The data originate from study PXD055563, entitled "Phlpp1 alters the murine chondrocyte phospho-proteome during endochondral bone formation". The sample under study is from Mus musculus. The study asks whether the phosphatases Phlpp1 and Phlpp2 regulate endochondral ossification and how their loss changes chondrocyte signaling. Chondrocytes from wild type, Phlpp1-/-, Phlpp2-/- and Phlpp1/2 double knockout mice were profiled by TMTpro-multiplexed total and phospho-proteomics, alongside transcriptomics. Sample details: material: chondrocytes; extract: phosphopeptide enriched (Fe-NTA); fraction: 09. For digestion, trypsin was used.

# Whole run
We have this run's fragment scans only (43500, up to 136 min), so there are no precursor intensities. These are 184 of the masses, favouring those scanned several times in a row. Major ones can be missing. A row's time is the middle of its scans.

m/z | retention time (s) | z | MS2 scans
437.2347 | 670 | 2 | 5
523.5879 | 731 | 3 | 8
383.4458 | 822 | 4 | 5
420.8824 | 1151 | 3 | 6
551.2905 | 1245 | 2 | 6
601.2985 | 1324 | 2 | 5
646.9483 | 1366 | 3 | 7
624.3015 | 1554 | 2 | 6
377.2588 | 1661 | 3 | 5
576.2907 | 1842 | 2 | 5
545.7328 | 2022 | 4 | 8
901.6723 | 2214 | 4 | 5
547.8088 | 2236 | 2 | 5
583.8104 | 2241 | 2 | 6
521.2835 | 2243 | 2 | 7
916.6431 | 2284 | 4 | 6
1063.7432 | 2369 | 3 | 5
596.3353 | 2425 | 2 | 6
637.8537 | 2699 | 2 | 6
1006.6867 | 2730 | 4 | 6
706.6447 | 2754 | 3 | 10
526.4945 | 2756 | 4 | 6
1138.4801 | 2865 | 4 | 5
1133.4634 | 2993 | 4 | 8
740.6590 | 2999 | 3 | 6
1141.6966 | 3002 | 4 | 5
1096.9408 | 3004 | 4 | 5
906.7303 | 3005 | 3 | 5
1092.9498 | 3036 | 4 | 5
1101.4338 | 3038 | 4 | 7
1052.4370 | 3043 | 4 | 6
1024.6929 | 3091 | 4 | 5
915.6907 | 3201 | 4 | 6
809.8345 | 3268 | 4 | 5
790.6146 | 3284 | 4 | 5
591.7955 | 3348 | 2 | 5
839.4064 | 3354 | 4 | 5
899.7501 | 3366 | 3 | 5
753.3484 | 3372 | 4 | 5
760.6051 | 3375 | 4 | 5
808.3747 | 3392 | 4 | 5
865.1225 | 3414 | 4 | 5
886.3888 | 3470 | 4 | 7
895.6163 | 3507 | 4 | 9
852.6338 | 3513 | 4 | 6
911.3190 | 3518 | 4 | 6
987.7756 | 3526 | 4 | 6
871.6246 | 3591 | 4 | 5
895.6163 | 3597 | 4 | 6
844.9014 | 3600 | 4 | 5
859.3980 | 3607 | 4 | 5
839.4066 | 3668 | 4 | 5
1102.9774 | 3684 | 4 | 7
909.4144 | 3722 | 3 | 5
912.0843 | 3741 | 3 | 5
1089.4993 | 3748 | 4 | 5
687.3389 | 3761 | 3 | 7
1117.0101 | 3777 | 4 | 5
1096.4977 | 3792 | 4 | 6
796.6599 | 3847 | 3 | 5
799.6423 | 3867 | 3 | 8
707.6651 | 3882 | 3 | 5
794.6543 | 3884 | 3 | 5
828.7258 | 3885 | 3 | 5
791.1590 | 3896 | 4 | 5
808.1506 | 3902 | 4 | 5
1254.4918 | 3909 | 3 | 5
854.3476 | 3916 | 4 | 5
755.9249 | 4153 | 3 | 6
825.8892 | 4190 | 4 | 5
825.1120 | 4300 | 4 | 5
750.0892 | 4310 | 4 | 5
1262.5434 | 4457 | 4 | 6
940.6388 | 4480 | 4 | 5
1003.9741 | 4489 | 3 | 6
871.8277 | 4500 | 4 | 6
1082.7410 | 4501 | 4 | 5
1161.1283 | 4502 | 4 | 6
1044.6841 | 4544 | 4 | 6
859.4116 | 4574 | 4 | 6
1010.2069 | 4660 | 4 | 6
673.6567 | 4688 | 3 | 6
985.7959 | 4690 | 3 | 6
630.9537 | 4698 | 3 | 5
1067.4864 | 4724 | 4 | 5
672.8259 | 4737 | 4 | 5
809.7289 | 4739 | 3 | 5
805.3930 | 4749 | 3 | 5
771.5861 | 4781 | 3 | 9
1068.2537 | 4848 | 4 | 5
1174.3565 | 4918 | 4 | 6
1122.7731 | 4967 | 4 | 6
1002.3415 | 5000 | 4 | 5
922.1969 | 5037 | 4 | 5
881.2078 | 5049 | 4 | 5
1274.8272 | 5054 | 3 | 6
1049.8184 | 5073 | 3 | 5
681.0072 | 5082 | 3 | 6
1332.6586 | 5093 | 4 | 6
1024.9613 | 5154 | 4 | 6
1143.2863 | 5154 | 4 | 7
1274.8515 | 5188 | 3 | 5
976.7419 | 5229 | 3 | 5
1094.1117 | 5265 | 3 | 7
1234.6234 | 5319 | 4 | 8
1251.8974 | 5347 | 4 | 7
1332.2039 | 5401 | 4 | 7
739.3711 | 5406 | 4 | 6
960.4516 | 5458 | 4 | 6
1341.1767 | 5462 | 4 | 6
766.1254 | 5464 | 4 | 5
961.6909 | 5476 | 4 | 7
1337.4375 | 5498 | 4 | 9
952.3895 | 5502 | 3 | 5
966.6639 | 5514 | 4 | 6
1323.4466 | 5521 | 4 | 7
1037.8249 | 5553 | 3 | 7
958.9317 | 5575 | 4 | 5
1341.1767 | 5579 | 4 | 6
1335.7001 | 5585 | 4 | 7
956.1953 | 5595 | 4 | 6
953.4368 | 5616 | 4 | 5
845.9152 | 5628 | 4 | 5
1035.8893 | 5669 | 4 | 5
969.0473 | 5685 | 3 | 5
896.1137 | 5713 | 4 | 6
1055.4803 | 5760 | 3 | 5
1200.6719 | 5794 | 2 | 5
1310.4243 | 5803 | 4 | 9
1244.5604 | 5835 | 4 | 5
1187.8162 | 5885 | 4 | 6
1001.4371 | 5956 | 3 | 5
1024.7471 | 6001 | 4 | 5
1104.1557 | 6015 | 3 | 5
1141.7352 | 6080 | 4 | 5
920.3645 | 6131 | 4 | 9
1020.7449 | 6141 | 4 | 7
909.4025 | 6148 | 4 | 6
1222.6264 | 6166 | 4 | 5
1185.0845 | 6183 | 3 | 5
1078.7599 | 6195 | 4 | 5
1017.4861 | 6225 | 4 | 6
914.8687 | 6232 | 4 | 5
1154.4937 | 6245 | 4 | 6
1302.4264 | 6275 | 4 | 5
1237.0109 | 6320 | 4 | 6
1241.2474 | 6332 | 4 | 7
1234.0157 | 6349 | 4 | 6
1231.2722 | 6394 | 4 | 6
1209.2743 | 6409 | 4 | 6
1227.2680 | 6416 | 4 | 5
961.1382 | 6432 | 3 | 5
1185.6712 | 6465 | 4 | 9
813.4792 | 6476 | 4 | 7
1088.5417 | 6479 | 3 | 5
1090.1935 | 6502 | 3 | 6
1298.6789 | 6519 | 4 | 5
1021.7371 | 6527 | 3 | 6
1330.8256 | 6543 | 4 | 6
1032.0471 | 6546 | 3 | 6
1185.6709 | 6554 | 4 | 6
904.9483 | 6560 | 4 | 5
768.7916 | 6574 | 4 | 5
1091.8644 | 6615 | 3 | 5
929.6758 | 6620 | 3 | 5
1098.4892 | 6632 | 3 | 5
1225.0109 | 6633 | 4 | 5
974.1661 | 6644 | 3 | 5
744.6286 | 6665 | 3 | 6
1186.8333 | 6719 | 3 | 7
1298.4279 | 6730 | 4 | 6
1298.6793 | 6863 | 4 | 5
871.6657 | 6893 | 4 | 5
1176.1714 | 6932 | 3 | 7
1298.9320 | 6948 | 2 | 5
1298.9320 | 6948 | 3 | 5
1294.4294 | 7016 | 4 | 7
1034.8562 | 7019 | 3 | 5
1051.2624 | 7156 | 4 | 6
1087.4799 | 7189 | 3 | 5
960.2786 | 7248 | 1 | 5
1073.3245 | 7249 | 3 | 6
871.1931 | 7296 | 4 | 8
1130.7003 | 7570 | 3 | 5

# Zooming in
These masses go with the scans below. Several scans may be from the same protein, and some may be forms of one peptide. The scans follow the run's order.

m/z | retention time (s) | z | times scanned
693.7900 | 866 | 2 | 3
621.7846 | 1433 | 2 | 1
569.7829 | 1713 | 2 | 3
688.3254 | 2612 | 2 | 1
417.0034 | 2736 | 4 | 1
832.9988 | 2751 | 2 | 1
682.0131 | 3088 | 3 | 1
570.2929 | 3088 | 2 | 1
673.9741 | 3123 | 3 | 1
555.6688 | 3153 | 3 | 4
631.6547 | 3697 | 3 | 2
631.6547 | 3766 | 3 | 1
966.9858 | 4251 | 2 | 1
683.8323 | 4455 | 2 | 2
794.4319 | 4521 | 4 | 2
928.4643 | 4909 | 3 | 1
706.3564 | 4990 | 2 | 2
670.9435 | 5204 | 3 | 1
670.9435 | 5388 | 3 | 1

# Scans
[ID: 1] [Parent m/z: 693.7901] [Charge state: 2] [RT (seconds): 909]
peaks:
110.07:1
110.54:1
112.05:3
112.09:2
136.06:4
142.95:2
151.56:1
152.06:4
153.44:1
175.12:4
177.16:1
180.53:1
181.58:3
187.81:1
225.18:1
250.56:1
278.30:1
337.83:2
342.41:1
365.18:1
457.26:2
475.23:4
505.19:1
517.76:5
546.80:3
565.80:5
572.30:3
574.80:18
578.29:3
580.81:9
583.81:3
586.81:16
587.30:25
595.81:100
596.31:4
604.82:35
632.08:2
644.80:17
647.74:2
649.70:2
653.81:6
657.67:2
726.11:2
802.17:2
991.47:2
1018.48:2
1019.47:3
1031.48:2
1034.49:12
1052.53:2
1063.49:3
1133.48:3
Best hit: unassigned

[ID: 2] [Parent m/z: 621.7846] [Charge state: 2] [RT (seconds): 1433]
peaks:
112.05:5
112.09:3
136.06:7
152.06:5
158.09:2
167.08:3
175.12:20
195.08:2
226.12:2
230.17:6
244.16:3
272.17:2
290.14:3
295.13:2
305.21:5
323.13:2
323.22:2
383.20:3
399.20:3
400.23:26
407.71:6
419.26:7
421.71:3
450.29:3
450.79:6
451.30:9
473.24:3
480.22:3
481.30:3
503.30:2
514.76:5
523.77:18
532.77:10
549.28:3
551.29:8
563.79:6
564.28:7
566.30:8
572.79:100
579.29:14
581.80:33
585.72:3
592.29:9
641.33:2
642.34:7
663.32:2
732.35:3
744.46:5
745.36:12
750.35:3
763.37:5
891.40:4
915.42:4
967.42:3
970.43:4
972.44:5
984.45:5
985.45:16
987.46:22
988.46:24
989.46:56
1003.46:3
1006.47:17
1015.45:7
Best hit: (+304.21)-NC(+57.02)PS(+79.97)PQR
Est. probability: 95%
From: Myosin light chain kinase, smooth muscle (Mylk, Q6PDN3)
Annotated peaks: 175.12 y(1), 400.23 y(3), 419.26 b(1), 579.29 b(2), 158.09 y(1)-NH3, 383.20 y(3)-NH3, 566.30 y(5)-H3PO4, 745.36 b(4)-H3PO4, 551.29 a(2), 572.79 precursor-H3PO4 2+, 112.09 immonium R-NH3, 305.21 cleaved tag

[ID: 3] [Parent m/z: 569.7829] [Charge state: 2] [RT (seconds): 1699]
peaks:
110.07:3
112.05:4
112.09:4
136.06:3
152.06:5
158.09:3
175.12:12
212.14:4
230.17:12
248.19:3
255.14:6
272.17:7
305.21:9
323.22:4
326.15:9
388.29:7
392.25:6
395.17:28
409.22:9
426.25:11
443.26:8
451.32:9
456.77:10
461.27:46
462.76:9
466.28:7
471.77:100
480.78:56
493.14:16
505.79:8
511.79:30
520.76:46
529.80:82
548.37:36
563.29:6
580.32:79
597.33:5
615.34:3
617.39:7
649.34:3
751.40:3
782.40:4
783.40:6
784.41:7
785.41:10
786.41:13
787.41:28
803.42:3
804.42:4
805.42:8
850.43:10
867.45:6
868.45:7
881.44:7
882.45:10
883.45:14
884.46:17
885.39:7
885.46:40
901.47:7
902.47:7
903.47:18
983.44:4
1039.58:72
Best hit: (+304.21)-SS(+79.97)PGPGPR
Est. probability: 99%
From: Zinc finger protein ZFPM1 (Zfpm1, O35615)
Annotated peaks: 175.12 y(1), 272.17 y(2), 426.25 y(4), 580.32 y(6), 392.25 b(1), 158.09 y(1)-NH3, 255.14 y(2)-NH3, 409.22 y(4)-NH3, 563.29 y(6)-NH3, 649.34 y(7)-H3PO4, 461.27 b(2)-H3PO4, 615.34 b(4)-H3PO4, 112.09 immonium R-NH3, 305.21 cleaved tag

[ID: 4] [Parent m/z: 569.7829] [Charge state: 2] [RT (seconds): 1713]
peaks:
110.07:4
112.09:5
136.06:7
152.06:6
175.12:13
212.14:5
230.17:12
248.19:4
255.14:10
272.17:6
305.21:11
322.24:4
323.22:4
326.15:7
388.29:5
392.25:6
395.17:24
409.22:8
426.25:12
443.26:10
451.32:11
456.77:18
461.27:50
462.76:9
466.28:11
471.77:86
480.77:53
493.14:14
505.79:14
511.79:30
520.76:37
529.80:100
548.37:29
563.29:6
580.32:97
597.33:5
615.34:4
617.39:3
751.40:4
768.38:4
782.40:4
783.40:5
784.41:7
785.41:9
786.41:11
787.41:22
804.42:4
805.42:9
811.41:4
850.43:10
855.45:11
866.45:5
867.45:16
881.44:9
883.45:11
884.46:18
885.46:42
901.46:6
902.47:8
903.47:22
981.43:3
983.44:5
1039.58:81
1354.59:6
Same precursor as scan 3 and at about the same time. The peaks in common include scan 3's b(1), y(1), y(2), y(4) and y(6).
Best hit: (+304.21)-SS(+79.97)PGPGPR
Est. probability: 98%
From: Zinc finger protein ZFPM1 (Zfpm1, O35615)
Annotated peaks: 175.12 y(1), 272.17 y(2), 426.25 y(4), 580.32 y(6), 392.25 b(1), 255.14 y(2)-NH3, 409.22 y(4)-NH3, 563.29 y(6)-NH3, 461.27 b(2)-H3PO4, 615.34 b(4)-H3PO4, 112.09 immonium R-NH3, 305.21 cleaved tag

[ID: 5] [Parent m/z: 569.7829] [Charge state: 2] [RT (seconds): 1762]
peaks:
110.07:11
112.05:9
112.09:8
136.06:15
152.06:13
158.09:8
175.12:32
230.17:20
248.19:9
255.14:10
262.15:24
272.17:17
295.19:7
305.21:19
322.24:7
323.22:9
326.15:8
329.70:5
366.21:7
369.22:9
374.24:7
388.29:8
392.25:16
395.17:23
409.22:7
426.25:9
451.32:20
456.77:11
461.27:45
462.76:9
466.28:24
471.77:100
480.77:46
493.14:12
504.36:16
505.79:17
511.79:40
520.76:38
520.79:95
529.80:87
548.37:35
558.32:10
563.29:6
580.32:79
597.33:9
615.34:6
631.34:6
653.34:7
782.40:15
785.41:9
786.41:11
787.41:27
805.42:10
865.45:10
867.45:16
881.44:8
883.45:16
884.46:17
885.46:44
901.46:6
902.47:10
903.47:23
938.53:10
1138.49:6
The same precursor as scan 3. Recurring here: that scan's b(1), y(1), y(2), y(4) and y(6).
Best hit: (+304.21)-SS(+79.97)PGPGPR
Est. probability: 98%
From: Zinc finger protein ZFPM1 (Zfpm1, O35615)
Annotated peaks: 175.12 y(1), 272.17 y(2), 426.25 y(4), 580.32 y(6), 392.25 b(1), 158.09 y(1)-NH3, 255.14 y(2)-NH3, 409.22 y(4)-NH3, 563.29 y(6)-NH3, 461.27 b(2)-H3PO4, 558.32 b(3)-H3PO4, 615.34 b(4)-H3PO4, 520.79 precursor-H3PO4 2+, 112.09 immonium R-NH3, 305.21 cleaved tag

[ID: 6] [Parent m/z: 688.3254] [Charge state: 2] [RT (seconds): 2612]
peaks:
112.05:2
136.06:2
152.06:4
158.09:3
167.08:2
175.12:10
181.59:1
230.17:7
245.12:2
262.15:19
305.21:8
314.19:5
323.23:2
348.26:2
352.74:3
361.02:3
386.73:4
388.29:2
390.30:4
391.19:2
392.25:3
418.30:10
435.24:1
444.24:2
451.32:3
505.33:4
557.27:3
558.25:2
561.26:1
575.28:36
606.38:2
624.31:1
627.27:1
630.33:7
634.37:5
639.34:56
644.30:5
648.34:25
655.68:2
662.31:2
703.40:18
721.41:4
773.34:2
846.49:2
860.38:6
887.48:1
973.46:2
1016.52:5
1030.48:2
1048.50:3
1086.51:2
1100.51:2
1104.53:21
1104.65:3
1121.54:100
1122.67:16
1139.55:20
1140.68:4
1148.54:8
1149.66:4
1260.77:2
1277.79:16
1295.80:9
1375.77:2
Best hit: (+304.21)-LSES(+79.97)PSESR
Est. probability: 99%
From: Pleckstrin homology domain-containing family G member 2 (Plekhg2, Q6KAU7)
Annotated peaks: 175.12 y(1), 262.15 y(2), 391.19 y(3), 575.28 y(5), 418.30 b(1), 505.33 b(2), 634.37 b(3), 158.09 y(1)-NH3, 245.12 y(2)-NH3, 557.27 y(5)-H2O, 558.25 y(5)-NH3, 644.30 y(6)-H3PO4, 773.34 y(7)-H3PO4, 860.38 y(8)-H3PO4, 703.40 b(4)-H3PO4, 887.48 b(6)-H3PO4, 1016.52 b(7)-H3PO4, 390.30 a(1), 606.38 a(3), 639.34 precursor-H3PO4 2+, 305.21 cleaved tag

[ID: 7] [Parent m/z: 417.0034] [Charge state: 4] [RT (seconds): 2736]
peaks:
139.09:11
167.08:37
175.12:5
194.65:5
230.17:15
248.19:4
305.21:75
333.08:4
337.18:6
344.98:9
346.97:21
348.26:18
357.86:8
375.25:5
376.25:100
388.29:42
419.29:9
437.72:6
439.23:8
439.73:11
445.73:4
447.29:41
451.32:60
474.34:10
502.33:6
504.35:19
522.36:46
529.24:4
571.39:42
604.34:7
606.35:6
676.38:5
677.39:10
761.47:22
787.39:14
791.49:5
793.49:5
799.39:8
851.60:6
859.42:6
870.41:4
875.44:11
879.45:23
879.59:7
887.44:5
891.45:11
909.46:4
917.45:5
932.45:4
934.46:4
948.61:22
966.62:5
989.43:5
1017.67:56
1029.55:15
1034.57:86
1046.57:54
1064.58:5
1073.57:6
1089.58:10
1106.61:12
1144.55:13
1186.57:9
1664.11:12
Best hit: (+304.21)-AAK(+304.21)S(+79.97)PAK(+304.21)
Est. probability: 99%
From: Histone H1.3 (H1-3, P43277) (or a close relative)
Annotated peaks: 451.32 y(1), 522.36 y(2), 376.25 b(1), 447.29 b(2), 879.59 b(3), 504.35 y(2)-H2O, 948.61 b(4)-H3PO4, 348.26 a(1), 419.29 a(2), 851.60 a(3), 305.21 cleaved tag

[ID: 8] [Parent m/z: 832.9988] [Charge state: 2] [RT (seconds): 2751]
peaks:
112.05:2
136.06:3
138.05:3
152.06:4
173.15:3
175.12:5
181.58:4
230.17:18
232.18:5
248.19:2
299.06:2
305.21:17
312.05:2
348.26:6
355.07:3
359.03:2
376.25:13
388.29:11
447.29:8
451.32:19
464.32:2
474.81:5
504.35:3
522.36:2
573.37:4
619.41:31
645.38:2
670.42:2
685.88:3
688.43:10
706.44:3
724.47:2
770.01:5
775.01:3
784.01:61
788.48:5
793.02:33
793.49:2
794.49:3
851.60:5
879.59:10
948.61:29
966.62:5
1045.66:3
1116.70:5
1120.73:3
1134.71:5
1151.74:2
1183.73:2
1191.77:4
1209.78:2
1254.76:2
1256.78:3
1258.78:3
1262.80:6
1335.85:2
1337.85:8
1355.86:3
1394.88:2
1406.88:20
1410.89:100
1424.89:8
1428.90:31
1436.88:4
Same neutral mass as scan 7, at another charge and at about the same time. Recurring here: that scan's b(1), b(2), b(3), y(1) and y(2).
Best hit: (+304.21)-AAK(+304.21)S(+79.97)PAK(+304.21)
Est. probability: 99%
From: Histone H1.3 (H1-3, P43277) (or a close relative)
Annotated peaks: 451.32 y(1), 522.36 y(2), 619.41 y(3), 376.25 b(1), 447.29 b(2), 879.59 b(3), 504.35 y(2)-H2O, 688.43 y(4)-H3PO4, 1120.73 y(5)-H3PO4, 1191.77 y(6)-H3PO4, 948.61 b(4)-H3PO4, 474.81 b(4)-H3PO4 2+, 1045.66 b(5)-H3PO4, 1116.70 b(6)-H3PO4, 348.26 a(1), 851.60 a(3), 784.01 precursor-H3PO4 2+, 305.21 cleaved tag

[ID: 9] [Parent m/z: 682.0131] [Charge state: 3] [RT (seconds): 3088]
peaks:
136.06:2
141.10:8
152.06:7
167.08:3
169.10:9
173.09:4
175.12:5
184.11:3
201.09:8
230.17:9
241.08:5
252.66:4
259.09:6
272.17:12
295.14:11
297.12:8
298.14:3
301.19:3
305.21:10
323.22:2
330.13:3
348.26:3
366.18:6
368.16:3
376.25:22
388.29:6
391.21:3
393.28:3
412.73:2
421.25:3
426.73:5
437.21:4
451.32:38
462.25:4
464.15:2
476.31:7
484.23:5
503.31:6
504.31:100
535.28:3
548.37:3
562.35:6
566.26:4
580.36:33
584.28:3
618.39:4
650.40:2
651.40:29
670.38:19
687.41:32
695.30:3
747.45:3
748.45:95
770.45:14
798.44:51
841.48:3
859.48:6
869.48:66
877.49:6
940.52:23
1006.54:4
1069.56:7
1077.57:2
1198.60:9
Best hit: (+304.21)-AQPS(+79.97)QAAEEPAEK(+304.21)
Est. probability: 99%
From: Proteasome subunit alpha type-1 (Psma1, Q9R1P4)
Annotated peaks: 451.32 y(1), 580.36 y(2), 651.40 y(3), 748.45 y(4), 877.49 y(5), 1006.54 y(6), 1077.57 y(7), 376.25 b(1), 504.31 b(2), 562.35 y(2)-H2O, 859.48 y(5)-H2O, 670.38 b(4)-H3PO4, 798.44 b(5)-H3PO4, 869.48 b(6)-H3PO4, 940.52 b(7)-H3PO4, 1069.56 b(8)-H3PO4, 1198.60 b(9)-H3PO4, 348.26 a(1), 476.31 a(2), 141.10 int(PA-CO), 169.10 int(PA), 173.09 int(AE-CO), 201.09 int(AE), 241.08 int(EE-H2O), 259.09 int(EE), 298.14 int(EPA), 330.13 int(AEE), 464.15 int(PS(+79.97)QA), 305.21 cleaved tag

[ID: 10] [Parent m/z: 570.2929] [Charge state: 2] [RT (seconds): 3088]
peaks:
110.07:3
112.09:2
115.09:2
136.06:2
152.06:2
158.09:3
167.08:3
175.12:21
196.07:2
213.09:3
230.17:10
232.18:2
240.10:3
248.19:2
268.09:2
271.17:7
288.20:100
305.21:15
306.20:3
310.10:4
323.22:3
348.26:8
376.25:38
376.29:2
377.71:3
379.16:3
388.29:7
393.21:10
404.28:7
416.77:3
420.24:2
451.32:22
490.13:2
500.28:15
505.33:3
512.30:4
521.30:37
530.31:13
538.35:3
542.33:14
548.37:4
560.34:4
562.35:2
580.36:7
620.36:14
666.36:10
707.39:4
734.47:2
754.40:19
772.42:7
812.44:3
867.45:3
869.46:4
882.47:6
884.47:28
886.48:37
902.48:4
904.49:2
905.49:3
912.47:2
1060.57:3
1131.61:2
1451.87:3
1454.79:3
Best hit: (+304.21)-APS(+79.97)PDIR
Est. probability: 70%
From: Myosin light chain kinase, smooth muscle (Mylk, Q6PDN3), if the peptide is right
Annotated peaks: 175.12 y(1), 288.20 y(2), 500.28 y(4), 376.25 b(1), 158.09 y(1)-NH3, 271.17 y(2)-NH3, 666.36 y(6)-H3PO4, 542.33 b(3)-H3PO4, 754.40 b(5)-H3PO4, 348.26 a(1), 521.30 precursor-H3PO4 2+, 213.09 int(PD), 112.09 immonium R-NH3, 305.21 cleaved tag

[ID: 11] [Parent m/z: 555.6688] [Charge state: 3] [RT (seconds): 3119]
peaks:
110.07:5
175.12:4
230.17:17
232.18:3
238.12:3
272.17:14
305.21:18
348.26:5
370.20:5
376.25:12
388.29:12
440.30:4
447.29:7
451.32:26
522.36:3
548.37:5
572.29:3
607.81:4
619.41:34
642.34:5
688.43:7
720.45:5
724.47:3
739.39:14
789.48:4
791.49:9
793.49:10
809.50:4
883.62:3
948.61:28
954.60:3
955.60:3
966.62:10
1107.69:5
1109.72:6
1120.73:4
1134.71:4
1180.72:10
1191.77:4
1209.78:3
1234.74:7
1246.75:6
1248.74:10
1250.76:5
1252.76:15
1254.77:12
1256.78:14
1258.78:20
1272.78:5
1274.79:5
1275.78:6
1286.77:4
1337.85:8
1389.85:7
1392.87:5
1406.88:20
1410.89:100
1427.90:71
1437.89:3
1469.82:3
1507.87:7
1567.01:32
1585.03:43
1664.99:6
Same neutral mass as scan 7, in a different charge state, but 6 min later. The peaks in common include scan 7's b(1), b(2), y(1) and y(2).
Best hit: (+304.21)-AAK(+304.21)S(+79.97)PAK(+304.21)
Est. probability: 99%
From: Histone H1.3 (H1-3, P43277) (or a close relative)
Annotated peaks: 451.32 y(1), 522.36 y(2), 619.41 y(3), 376.25 b(1), 447.29 b(2), 440.30 b(3) 2+, 688.43 y(4)-H3PO4, 1120.73 y(5)-H3PO4, 1191.77 y(6)-H3PO4, 948.61 b(4)-H3PO4, 348.26 a(1), 1664.99 precursor, 305.21 cleaved tag

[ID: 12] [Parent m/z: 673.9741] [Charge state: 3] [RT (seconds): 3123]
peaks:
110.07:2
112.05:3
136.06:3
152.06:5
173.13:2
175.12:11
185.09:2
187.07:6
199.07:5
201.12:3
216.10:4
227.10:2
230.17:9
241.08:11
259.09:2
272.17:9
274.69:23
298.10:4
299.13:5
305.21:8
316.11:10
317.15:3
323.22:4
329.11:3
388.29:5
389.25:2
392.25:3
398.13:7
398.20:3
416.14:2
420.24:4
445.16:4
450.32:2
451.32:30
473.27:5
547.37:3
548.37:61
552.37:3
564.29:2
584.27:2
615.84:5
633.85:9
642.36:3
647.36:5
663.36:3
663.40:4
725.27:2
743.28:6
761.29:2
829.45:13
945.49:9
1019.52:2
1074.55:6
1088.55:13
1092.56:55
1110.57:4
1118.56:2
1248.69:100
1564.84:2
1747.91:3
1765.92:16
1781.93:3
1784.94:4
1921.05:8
Best hit: (+42.01)-SEGESQTVVSSGS(+79.97)DPK(+304.21)
Est. probability: 35%
Lower-ranked matches: (+42.01)-SEGESQTVVS(+79.97)SGSDPK(+304.21) (25%); (+42.01)-SEGESQTVVSS(+79.97)GSDPK(+304.21) (25%)
The fragments leave the site open.
From: Nuclear receptor-binding protein (Nrbp1, Q99J45)
Annotated peaks, assuming the first: 451.32 y(1), 548.37 y(2), 274.69 y(2) 2+, 663.40 y(3), 259.09 b(2), 316.11 b(3), 445.16 b(4), 761.29 b(7), 241.08 b(2)-H2O, 298.10 b(3)-H2O, 743.28 b(7)-H2O, 299.13 int(SQT-H2O), 317.15 int(SQT), 305.21 cleaved tag

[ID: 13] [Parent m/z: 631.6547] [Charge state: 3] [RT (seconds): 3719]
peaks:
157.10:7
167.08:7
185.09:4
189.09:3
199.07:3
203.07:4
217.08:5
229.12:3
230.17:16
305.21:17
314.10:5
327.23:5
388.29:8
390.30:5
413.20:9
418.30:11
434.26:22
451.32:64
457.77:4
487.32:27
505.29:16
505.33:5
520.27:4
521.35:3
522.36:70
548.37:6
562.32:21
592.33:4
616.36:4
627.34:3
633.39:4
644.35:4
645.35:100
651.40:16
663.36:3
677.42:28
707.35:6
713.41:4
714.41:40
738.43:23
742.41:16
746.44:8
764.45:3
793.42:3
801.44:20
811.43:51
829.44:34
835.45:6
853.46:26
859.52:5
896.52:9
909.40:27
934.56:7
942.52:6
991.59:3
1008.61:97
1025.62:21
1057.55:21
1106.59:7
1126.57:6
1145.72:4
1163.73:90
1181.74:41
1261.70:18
Best hit: (+304.21)-EAGT(+79.97)PSLDSEAK(+304.21)
Est. probability: 85%
Lower-ranked matches: (+304.21)-EAGTPS(+79.97)LDSEAK(+304.21) (15%)
The fragments leave the site open.
From: B-cell CLL/lymphoma 9-like protein (Bcl9l, Q67FY2)
Annotated peaks, assuming the first: 451.32 y(1), 522.36 y(2), 651.40 y(3), 738.43 y(4), 853.46 y(5), 434.26 b(1), 505.29 b(2), 562.32 b(3), 505.33 y(2)-NH3, 633.39 y(3)-H2O, 835.45 y(5)-H2O, 645.35 b(4)-H3PO4, 742.41 b(5)-H3PO4, 829.44 b(6)-H3PO4, 909.40 b(6)-H2O, 942.52 b(7)-H3PO4, 1057.55 b(8)-H3PO4, 157.10 int(PS-CO), 167.08 int(PS-H2O), 185.09 int(PS), 189.09 int(SE-CO), 199.07 int(SE-H2O), 203.07 int(DS), 217.08 int(SE), 229.12 int(LD), 413.20 int(PSLD), 305.21 cleaved tag

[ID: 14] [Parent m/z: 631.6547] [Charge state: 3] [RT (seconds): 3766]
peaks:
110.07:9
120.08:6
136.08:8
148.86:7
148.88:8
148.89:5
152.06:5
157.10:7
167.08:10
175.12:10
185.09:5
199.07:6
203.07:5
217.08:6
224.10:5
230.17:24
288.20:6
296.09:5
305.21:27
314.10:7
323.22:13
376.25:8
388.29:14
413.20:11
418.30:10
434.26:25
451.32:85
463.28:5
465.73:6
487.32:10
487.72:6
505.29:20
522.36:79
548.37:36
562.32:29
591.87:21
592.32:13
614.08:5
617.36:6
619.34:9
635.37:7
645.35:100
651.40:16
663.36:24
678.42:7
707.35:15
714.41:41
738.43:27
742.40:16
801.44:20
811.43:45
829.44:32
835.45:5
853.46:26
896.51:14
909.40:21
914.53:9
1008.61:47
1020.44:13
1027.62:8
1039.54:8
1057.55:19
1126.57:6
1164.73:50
Same precursor as scan 13. Recurring here: scan 13's b(1), b(2), b(3), y(1), y(2), y(3), y(4) and y(5).
Best hit: (+304.21)-EAGT(+79.97)PSLDSEAK(+304.21)
Est. probability: 50%
Lower-ranked matches: (+304.21)-EAGTPS(+79.97)LDSEAK(+304.21) (45%)
The fragments leave the site open.
From: B-cell CLL/lymphoma 9-like protein (Bcl9l, Q67FY2)
Annotated peaks, assuming the first: 451.32 y(1), 522.36 y(2), 651.40 y(3), 738.43 y(4), 853.46 y(5), 434.26 b(1), 505.29 b(2), 562.32 b(3), 835.45 y(5)-H2O, 645.35 b(4)-H3PO4, 742.40 b(5)-H3PO4, 829.44 b(6)-H3PO4, 909.40 b(6)-H2O, 1057.55 b(8)-H3PO4, 157.10 int(PS-CO), 167.08 int(PS-H2O), 185.09 int(PS), 199.07 int(SE-H2O), 203.07 int(DS), 217.08 int(SE), 413.20 int(PSLD), 305.21 cleaved tag

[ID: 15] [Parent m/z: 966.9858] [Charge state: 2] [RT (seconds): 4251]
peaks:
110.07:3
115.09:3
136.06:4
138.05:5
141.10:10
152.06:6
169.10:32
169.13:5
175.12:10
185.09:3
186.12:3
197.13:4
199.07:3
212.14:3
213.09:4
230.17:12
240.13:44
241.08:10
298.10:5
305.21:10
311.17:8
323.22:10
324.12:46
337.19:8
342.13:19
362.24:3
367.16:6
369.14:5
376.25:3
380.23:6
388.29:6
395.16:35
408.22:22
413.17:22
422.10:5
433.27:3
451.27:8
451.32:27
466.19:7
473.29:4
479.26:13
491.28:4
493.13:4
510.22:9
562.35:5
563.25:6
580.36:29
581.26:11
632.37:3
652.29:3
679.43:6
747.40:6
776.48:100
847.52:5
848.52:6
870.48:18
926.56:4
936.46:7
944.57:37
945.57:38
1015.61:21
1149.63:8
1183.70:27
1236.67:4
Best hit: (+42.01)-S(+79.97)ETAPAAPAAPAPVEK(+304.21)
Est. probability: 90%
Lower-ranked matches: (+42.01)-SET(+79.97)APAAPAAPAPVEK(+304.21) (5%)
The fragments leave the site open.
From: Histone H1.3 (H1-3, P43277)
Annotated peaks, assuming the first: 451.32 y(1), 580.36 y(2), 679.43 y(3), 776.48 y(4), 847.52 y(5), 944.57 y(6), 1015.61 y(7), 1183.70 y(9), 562.35 y(2)-H2O, 926.56 y(6)-H2O, 241.08 b(2)-H3PO4, 342.13 b(3)-H3PO4, 422.10 b(3)-H2O, 413.17 b(4)-H3PO4, 493.13 b(4)-H2O, 510.22 b(5)-H3PO4, 581.26 b(6)-H3PO4, 652.29 b(7)-H3PO4, 141.10 int(AP-CO), 169.10 int(AP), 169.13 int(PV-CO), 197.13 int(PV), 240.13 int(APA), 311.17 int(APAA), 337.19 int(PAAP), 408.22 int(PAAPA), 479.26 int(PAAPAA), 305.21 cleaved tag, 945.57 y(6) M+1

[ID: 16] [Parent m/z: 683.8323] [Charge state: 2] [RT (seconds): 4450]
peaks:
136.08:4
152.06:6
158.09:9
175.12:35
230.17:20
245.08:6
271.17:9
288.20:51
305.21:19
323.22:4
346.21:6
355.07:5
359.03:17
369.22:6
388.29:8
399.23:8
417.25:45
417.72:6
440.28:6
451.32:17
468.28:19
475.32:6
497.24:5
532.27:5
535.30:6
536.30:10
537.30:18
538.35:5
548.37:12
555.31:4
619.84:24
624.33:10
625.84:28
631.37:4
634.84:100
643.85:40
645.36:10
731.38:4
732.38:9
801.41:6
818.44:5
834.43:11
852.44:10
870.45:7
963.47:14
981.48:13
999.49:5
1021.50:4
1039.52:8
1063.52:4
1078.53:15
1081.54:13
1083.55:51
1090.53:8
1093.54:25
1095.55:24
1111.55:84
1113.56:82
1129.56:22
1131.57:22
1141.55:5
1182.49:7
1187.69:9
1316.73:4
Best hit: (+304.21)-YSS(+79.97)LDELR
Est. probability: 65%
Lower-ranked matches: (+304.21)-YS(+79.97)SLDELR (30%)
The fragments leave the site open.
From: Gag protein (gag, Q7TQ39)
Annotated peaks, assuming the first: 175.12 y(1), 288.20 y(2), 417.25 y(3), 532.27 y(4), 645.36 y(5), 468.28 b(1), 555.31 b(2), 158.09 y(1)-NH3, 271.17 y(2)-NH3, 399.23 y(3)-H2O, 801.41 y(7)-H3PO4, 537.30 b(2)-H2O, 624.33 b(3)-H3PO4, 852.44 b(5)-H3PO4, 981.48 b(6)-H3PO4, 440.28 a(1), 634.84 precursor-H3PO4 2+, 136.08 immonium Y, 305.21 cleaved tag

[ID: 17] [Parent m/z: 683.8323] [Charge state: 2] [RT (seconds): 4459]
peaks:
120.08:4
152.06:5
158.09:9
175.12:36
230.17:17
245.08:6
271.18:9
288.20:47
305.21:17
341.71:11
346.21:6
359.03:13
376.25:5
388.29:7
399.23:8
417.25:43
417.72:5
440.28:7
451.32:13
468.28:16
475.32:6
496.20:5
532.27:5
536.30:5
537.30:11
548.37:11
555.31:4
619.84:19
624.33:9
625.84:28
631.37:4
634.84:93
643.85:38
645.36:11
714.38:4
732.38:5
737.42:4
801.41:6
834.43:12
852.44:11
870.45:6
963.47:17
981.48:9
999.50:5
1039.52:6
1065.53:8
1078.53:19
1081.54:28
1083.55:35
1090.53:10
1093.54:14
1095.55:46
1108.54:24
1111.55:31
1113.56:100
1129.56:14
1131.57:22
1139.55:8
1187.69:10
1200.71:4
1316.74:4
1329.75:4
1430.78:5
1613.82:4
Best hit: (+304.21)-YSS(+79.97)LDELR
Est. probability: 75%
Lower-ranked matches: (+304.21)-YS(+79.97)SLDELR (25%)
The fragments leave the site open.
From: Gag protein (gag, Q7TQ39)
Annotated peaks, assuming the first: 175.12 y(1), 288.20 y(2), 417.25 y(3), 532.27 y(4), 645.36 y(5), 468.28 b(1), 555.31 b(2), 158.09 y(1)-NH3, 271.18 y(2)-NH3, 399.23 y(3)-H2O, 714.38 y(6)-H3PO4, 801.41 y(7)-H3PO4, 537.30 b(2)-H2O, 624.33 b(3)-H3PO4, 737.42 b(4)-H3PO4, 852.44 b(5)-H3PO4, 981.48 b(6)-H3PO4, 440.28 a(1), 634.84 precursor-H3PO4 2+, 305.21 cleaved tag

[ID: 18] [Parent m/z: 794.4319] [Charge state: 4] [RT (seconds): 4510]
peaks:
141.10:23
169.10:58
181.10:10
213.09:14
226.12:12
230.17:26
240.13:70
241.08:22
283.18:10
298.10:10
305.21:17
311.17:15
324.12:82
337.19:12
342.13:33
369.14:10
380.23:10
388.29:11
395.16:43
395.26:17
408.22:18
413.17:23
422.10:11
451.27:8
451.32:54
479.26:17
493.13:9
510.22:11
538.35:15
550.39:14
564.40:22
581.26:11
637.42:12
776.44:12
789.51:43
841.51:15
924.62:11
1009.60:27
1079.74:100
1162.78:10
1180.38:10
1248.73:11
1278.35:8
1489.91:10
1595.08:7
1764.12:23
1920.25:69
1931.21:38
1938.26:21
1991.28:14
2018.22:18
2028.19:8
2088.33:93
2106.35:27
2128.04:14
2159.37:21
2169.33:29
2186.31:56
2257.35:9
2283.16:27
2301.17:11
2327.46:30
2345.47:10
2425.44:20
Relative to scan 15, the neutral mass is about 1241.74 Da heavier. Recurring here: scan 15's y(1). Moved by the same mass: scan 15's y(4) to 2018.22 (y(9) here), y(6) to 2186.31 (y(11) here), y(7) to 2257.35 (y(12) here), y(9) to 2425.44 (y(14) here).
Best hit: (+42.01)-S(+79.97)ETAPAAPAAPAPVEK(+304.21)T(+79.97)PVK(+304.21)K(+304.21)
Est. probability: 95%
From: Histone H1.3 (H1-3, P43277)
Annotated peaks: 451.32 y(1), 1079.74 y(4), 2018.22 y(9), 2186.31 y(11), 2257.35 y(12), 2425.44 y(14), 1162.78 y(5)-H3PO4, 1595.08 y(6)-H3PO4, 1920.25 y(9)-H3PO4, 1991.28 y(10)-H3PO4, 2088.33 y(11)-H3PO4, 2159.37 y(12)-H3PO4, 2327.46 y(14)-H3PO4, 241.08 b(2)-H3PO4, 342.13 b(3)-H3PO4, 422.10 b(3)-H2O, 413.17 b(4)-H3PO4, 493.13 b(4)-H2O, 510.22 b(5)-H3PO4, 581.26 b(6)-H3PO4, 141.10 int(AP-CO), 169.10 int(AP), 240.13 int(APA), 311.17 int(APAA), 337.19 int(PAAP), 408.22 int(PAAPA), 479.26 int(PAAPAA), 305.21 cleaved tag

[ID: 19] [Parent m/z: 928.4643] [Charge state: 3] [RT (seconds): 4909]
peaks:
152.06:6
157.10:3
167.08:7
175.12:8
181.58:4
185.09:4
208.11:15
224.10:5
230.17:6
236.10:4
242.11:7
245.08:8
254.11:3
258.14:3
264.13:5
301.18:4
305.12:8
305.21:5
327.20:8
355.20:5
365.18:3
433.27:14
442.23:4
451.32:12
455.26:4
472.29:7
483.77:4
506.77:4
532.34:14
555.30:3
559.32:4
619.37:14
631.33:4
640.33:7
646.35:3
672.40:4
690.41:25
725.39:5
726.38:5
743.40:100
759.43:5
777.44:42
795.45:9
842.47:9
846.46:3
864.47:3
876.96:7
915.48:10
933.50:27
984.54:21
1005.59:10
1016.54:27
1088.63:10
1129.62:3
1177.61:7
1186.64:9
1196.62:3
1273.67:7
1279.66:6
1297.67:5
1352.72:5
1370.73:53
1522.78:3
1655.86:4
Best hit: (+304.21)-QVSASSS(+79.97)PPSTPSGLSSVPSSPLSR
Est. probability: 98%
From: Ataxin-7 (Atxn7, Q8R4I1)
Annotated peaks: 175.12 y(1), 472.29 y(4), 559.32 y(5), 646.35 y(6), 743.40 y(7), 842.47 y(8), 1016.54 y(10), 1129.62 y(11), 1186.64 y(12), 1273.67 y(13), 1370.73 y(14), 1655.86 y(17), 876.96 y(18) 2+, 433.27 b(1), 532.34 b(2), 619.37 b(3), 690.41 b(4), 777.44 b(5), 864.47 b(6), 455.26 y(4)-NH3, 725.39 y(7)-H2O, 726.38 y(7)-NH3, 1352.72 y(14)-H2O, 672.40 b(4)-H2O, 759.43 b(5)-H2O, 846.46 b(6)-H2O, 933.50 b(7)-H3PO4, 157.10 int(PS-CO), 167.08 int(PS-H2O), 185.09 int(PS), 224.10 int(PSG-H2O), 242.11 int(PSG), 355.20 int(PSGL), 442.23 int(PSGLS), 305.21 cleaved tag

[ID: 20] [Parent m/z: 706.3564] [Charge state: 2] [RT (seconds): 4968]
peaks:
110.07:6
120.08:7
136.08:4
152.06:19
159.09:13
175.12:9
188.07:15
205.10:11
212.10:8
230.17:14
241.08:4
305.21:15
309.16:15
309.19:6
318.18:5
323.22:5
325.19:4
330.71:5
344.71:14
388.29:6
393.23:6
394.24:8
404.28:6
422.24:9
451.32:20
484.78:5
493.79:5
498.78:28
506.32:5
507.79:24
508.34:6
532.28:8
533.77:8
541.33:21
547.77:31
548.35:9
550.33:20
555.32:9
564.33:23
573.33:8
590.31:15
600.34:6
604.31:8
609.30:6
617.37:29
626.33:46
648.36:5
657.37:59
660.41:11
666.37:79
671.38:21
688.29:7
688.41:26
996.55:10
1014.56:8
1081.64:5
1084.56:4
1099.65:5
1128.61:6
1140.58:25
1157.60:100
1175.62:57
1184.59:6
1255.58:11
Best hit: (+304.21)-SRS(+79.97)APPNLW
Est. probability: 90%
Lower-ranked matches: (+304.21)-S(+79.97)RSAPPNLW (5%)
The fragments leave the site open.
From: Bcl2-associated agonist of cell death (Bad, Q61337)
Annotated peaks, assuming the first: 205.10 y(1), 318.18 y(2), 626.33 y(5), 548.35 b(2), 547.77 b(7) 2+, 604.31 b(8) 2+, 609.30 y(5)-NH3, 617.37 b(3)-H3PO4, 688.41 b(4)-H3PO4, 344.71 b(4)-H3PO4 2+, 393.23 b(5)-H3PO4 2+, 996.55 b(7)-H3PO4, 498.78 b(7)-H3PO4 2+, 555.32 b(8)-H3PO4 2+, 657.37 precursor-H3PO4 2+, 309.16 int(PPN), 325.19 int(PNL), 422.24 int(PPNL), 159.09 immonium W, 305.21 cleaved tag

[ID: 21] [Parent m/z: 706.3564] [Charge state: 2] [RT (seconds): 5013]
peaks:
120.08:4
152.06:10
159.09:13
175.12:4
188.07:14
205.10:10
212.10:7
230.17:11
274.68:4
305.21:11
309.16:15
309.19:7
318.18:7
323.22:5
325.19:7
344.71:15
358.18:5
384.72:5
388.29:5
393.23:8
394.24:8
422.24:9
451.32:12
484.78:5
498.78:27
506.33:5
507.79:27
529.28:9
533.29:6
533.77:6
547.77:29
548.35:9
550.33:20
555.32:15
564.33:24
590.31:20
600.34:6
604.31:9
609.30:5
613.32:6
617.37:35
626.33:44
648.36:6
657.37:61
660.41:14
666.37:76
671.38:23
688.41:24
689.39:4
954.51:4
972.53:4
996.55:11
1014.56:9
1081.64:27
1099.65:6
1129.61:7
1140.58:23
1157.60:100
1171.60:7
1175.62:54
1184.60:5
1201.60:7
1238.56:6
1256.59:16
The same precursor as scan 20. Recurring here: scan 20's b(2), b(7) 2+, b(8) 2+, y(1), y(2) and y(5).
Best hit: (+304.21)-SRS(+79.97)APPNLW
Est. probability: 98%
From: Bcl2-associated agonist of cell death (Bad, Q61337)
Annotated peaks: 205.10 y(1), 318.18 y(2), 529.28 y(4), 626.33 y(5), 548.35 b(2), 547.77 b(7) 2+, 604.31 b(8) 2+, 609.30 y(5)-NH3, 617.37 b(3)-H3PO4, 688.41 b(4)-H3PO4, 344.71 b(4)-H3PO4 2+, 393.23 b(5)-H3PO4 2+, 996.55 b(7)-H3PO4, 498.78 b(7)-H3PO4 2+, 555.32 b(8)-H3PO4 2+, 657.37 precursor-H3PO4 2+, 309.16 int(PPN), 325.19 int(PNL), 422.24 int(PPNL), 159.09 immonium W, 305.21 cleaved tag

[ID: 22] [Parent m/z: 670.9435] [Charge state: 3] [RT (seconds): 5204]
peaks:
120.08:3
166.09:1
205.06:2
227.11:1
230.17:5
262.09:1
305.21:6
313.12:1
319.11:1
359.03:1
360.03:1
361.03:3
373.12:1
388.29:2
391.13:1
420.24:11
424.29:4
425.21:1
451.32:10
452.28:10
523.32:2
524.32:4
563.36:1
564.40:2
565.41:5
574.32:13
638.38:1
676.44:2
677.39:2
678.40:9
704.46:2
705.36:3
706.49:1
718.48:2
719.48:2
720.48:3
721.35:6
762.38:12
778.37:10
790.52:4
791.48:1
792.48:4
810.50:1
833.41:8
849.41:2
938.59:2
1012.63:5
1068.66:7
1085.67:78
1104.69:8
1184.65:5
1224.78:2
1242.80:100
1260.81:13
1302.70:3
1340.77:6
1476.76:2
Best hit: (+304.21)-DPGM(+15.99)GAMGGMGGGMGGGM(+15.99)F
Est. probability: 35%
Lower-ranked matches: (+304.21)-DPGMGAM(+15.99)GGMGGGMGGGM(+15.99)F (15%); (+304.21)-DPGMGAMGGMGGGM(+15.99)GGGM(+15.99)F (10%); (+304.21)-DPGMGAMGGM(+15.99)GGGMGGGM(+15.99)F (10%)
The fragments leave the site open.
From: 60 kDa heat shock protein, mitochondrial (Hspd1, P63038), if the peptide is right
Annotated peaks, assuming the first: 166.09 y(1), 313.12 y(2), 420.24 b(1), 574.32 b(3), 721.35 b(4), 778.37 b(5), 849.41 b(6), 120.08 immonium F, 305.21 cleaved tag

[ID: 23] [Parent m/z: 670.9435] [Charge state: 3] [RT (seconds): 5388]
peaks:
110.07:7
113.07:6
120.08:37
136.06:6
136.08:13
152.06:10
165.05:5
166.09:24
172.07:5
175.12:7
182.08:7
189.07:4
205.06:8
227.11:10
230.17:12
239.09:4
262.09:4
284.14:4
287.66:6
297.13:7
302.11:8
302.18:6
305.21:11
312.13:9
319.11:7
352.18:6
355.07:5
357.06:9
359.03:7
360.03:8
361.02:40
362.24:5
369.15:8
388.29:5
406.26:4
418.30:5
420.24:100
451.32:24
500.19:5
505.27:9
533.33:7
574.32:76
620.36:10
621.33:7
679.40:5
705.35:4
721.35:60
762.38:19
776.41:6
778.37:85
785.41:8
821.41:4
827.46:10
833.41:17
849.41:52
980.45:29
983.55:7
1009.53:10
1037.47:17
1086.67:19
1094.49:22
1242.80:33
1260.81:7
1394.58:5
Best hit: (+304.21)-DPGM(+15.99)GAMGGM(+15.99)GGGMGGGMF
Est. probability: 50%
Lower-ranked matches: (+304.21)-DPGM(+15.99)GAMGGMGGGM(+15.99)GGGMF (30%); (+304.21)-DPGMGAM(+15.99)GGM(+15.99)GGGMGGGMF (10%); (+304.21)-DPGMGAM(+15.99)GGMGGGM(+15.99)GGGMF (5%)
The fragments leave the site open.
From: 60 kDa heat shock protein, mitochondrial (Hspd1, P63038)
Annotated peaks, assuming the first: 166.09 y(1), 297.13 y(2), 420.24 b(1), 574.32 b(3), 721.35 b(4), 778.37 b(5), 849.41 b(6), 980.45 b(7), 1037.47 b(8), 1094.49 b(9), 785.41 b(6)-CH4SO, 1394.58 b(13)-H2O, 821.41 a(6), 172.07 int(GGG), 189.07 int(MG), 205.06 int(GM(+15.99)), 262.09 int(GM(+15.99)G), 319.11 int(GGM(+15.99)G), 120.08 immonium F, 305.21 cleaved tag

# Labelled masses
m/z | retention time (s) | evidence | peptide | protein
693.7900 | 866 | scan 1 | unknown | -
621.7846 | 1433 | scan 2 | (+304.21)-NC(+57.02)PS(+79.97)PQR | Mylk
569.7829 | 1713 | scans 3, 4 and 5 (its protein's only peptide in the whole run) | (+304.21)-SS(+79.97)PGPGPR | Zfpm1 (rests on one peptide)
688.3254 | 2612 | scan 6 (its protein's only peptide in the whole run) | (+304.21)-LSES(+79.97)PSESR | Plekhg2 (rests on one peptide)
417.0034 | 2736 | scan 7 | (+304.21)-AAK(+304.21)S(+79.97)PAK(+304.21) | H1-3 (or a close relative)
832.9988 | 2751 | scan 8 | (+304.21)-AAK(+304.21)S(+79.97)PAK(+304.21) | H1-3 (or a close relative)
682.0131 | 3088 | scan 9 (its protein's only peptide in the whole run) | (+304.21)-AQPS(+79.97)QAAEEPAEK(+304.21) | Psma1 (rests on one peptide)
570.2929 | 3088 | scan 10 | (+304.21)-APS(+79.97)PDIR (uncertain) | Mylk, if the peptide is right
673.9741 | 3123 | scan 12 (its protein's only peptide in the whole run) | (+42.01)-SEGESQTVVSSGS(+79.97)DPK(+304.21) (site uncertain) | Nrbp1 (rests on one peptide)
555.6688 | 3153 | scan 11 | (+304.21)-AAK(+304.21)S(+79.97)PAK(+304.21) | H1-3 (or a close relative)
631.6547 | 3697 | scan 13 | (+304.21)-EAGT(+79.97)PSLDSEAK(+304.21) (site uncertain) | Bcl9l
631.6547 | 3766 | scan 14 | (+304.21)-EAGT(+79.97)PSLDSEAK(+304.21) (site uncertain) | Bcl9l
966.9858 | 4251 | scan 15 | (+42.01)-S(+79.97)ETAPAAPAAPAPVEK(+304.21) (site uncertain) | H1-3
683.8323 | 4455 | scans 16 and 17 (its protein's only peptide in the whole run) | (+304.21)-YSS(+79.97)LDELR (site uncertain) | gag (rests on one peptide)
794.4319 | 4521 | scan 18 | (+42.01)-S(+79.97)ETAPAAPAAPAPVEK(+304.21)T(+79.97)PVK(+304.21)K(+304.21) | H1-3
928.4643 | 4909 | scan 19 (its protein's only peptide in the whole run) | (+304.21)-QVSASSS(+79.97)PPSTPSGLSSVPSSPLSR | Atxn7 (rests on one peptide)
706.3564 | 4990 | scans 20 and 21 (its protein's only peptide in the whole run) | (+304.21)-SRS(+79.97)APPNLW | Bad (rests on one peptide)
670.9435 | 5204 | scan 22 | (+304.21)-DPGM(+15.99)GAMGGMGGGMGGGM(+15.99)F (only a guess) | Hspd1, if the peptide is right
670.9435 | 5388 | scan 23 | (+304.21)-DPGM(+15.99)GAMGGM(+15.99)GGGMGGGMF (site uncertain) | Hspd1

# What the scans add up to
- Scans 7, 8, 11, 15 and 18: 3 peptides of Histone H1.3 (H1-3, P43277). These scans cover residues 2-22 and 186-192 of its 221 residues. 1 of the peptides could also come from a close relative.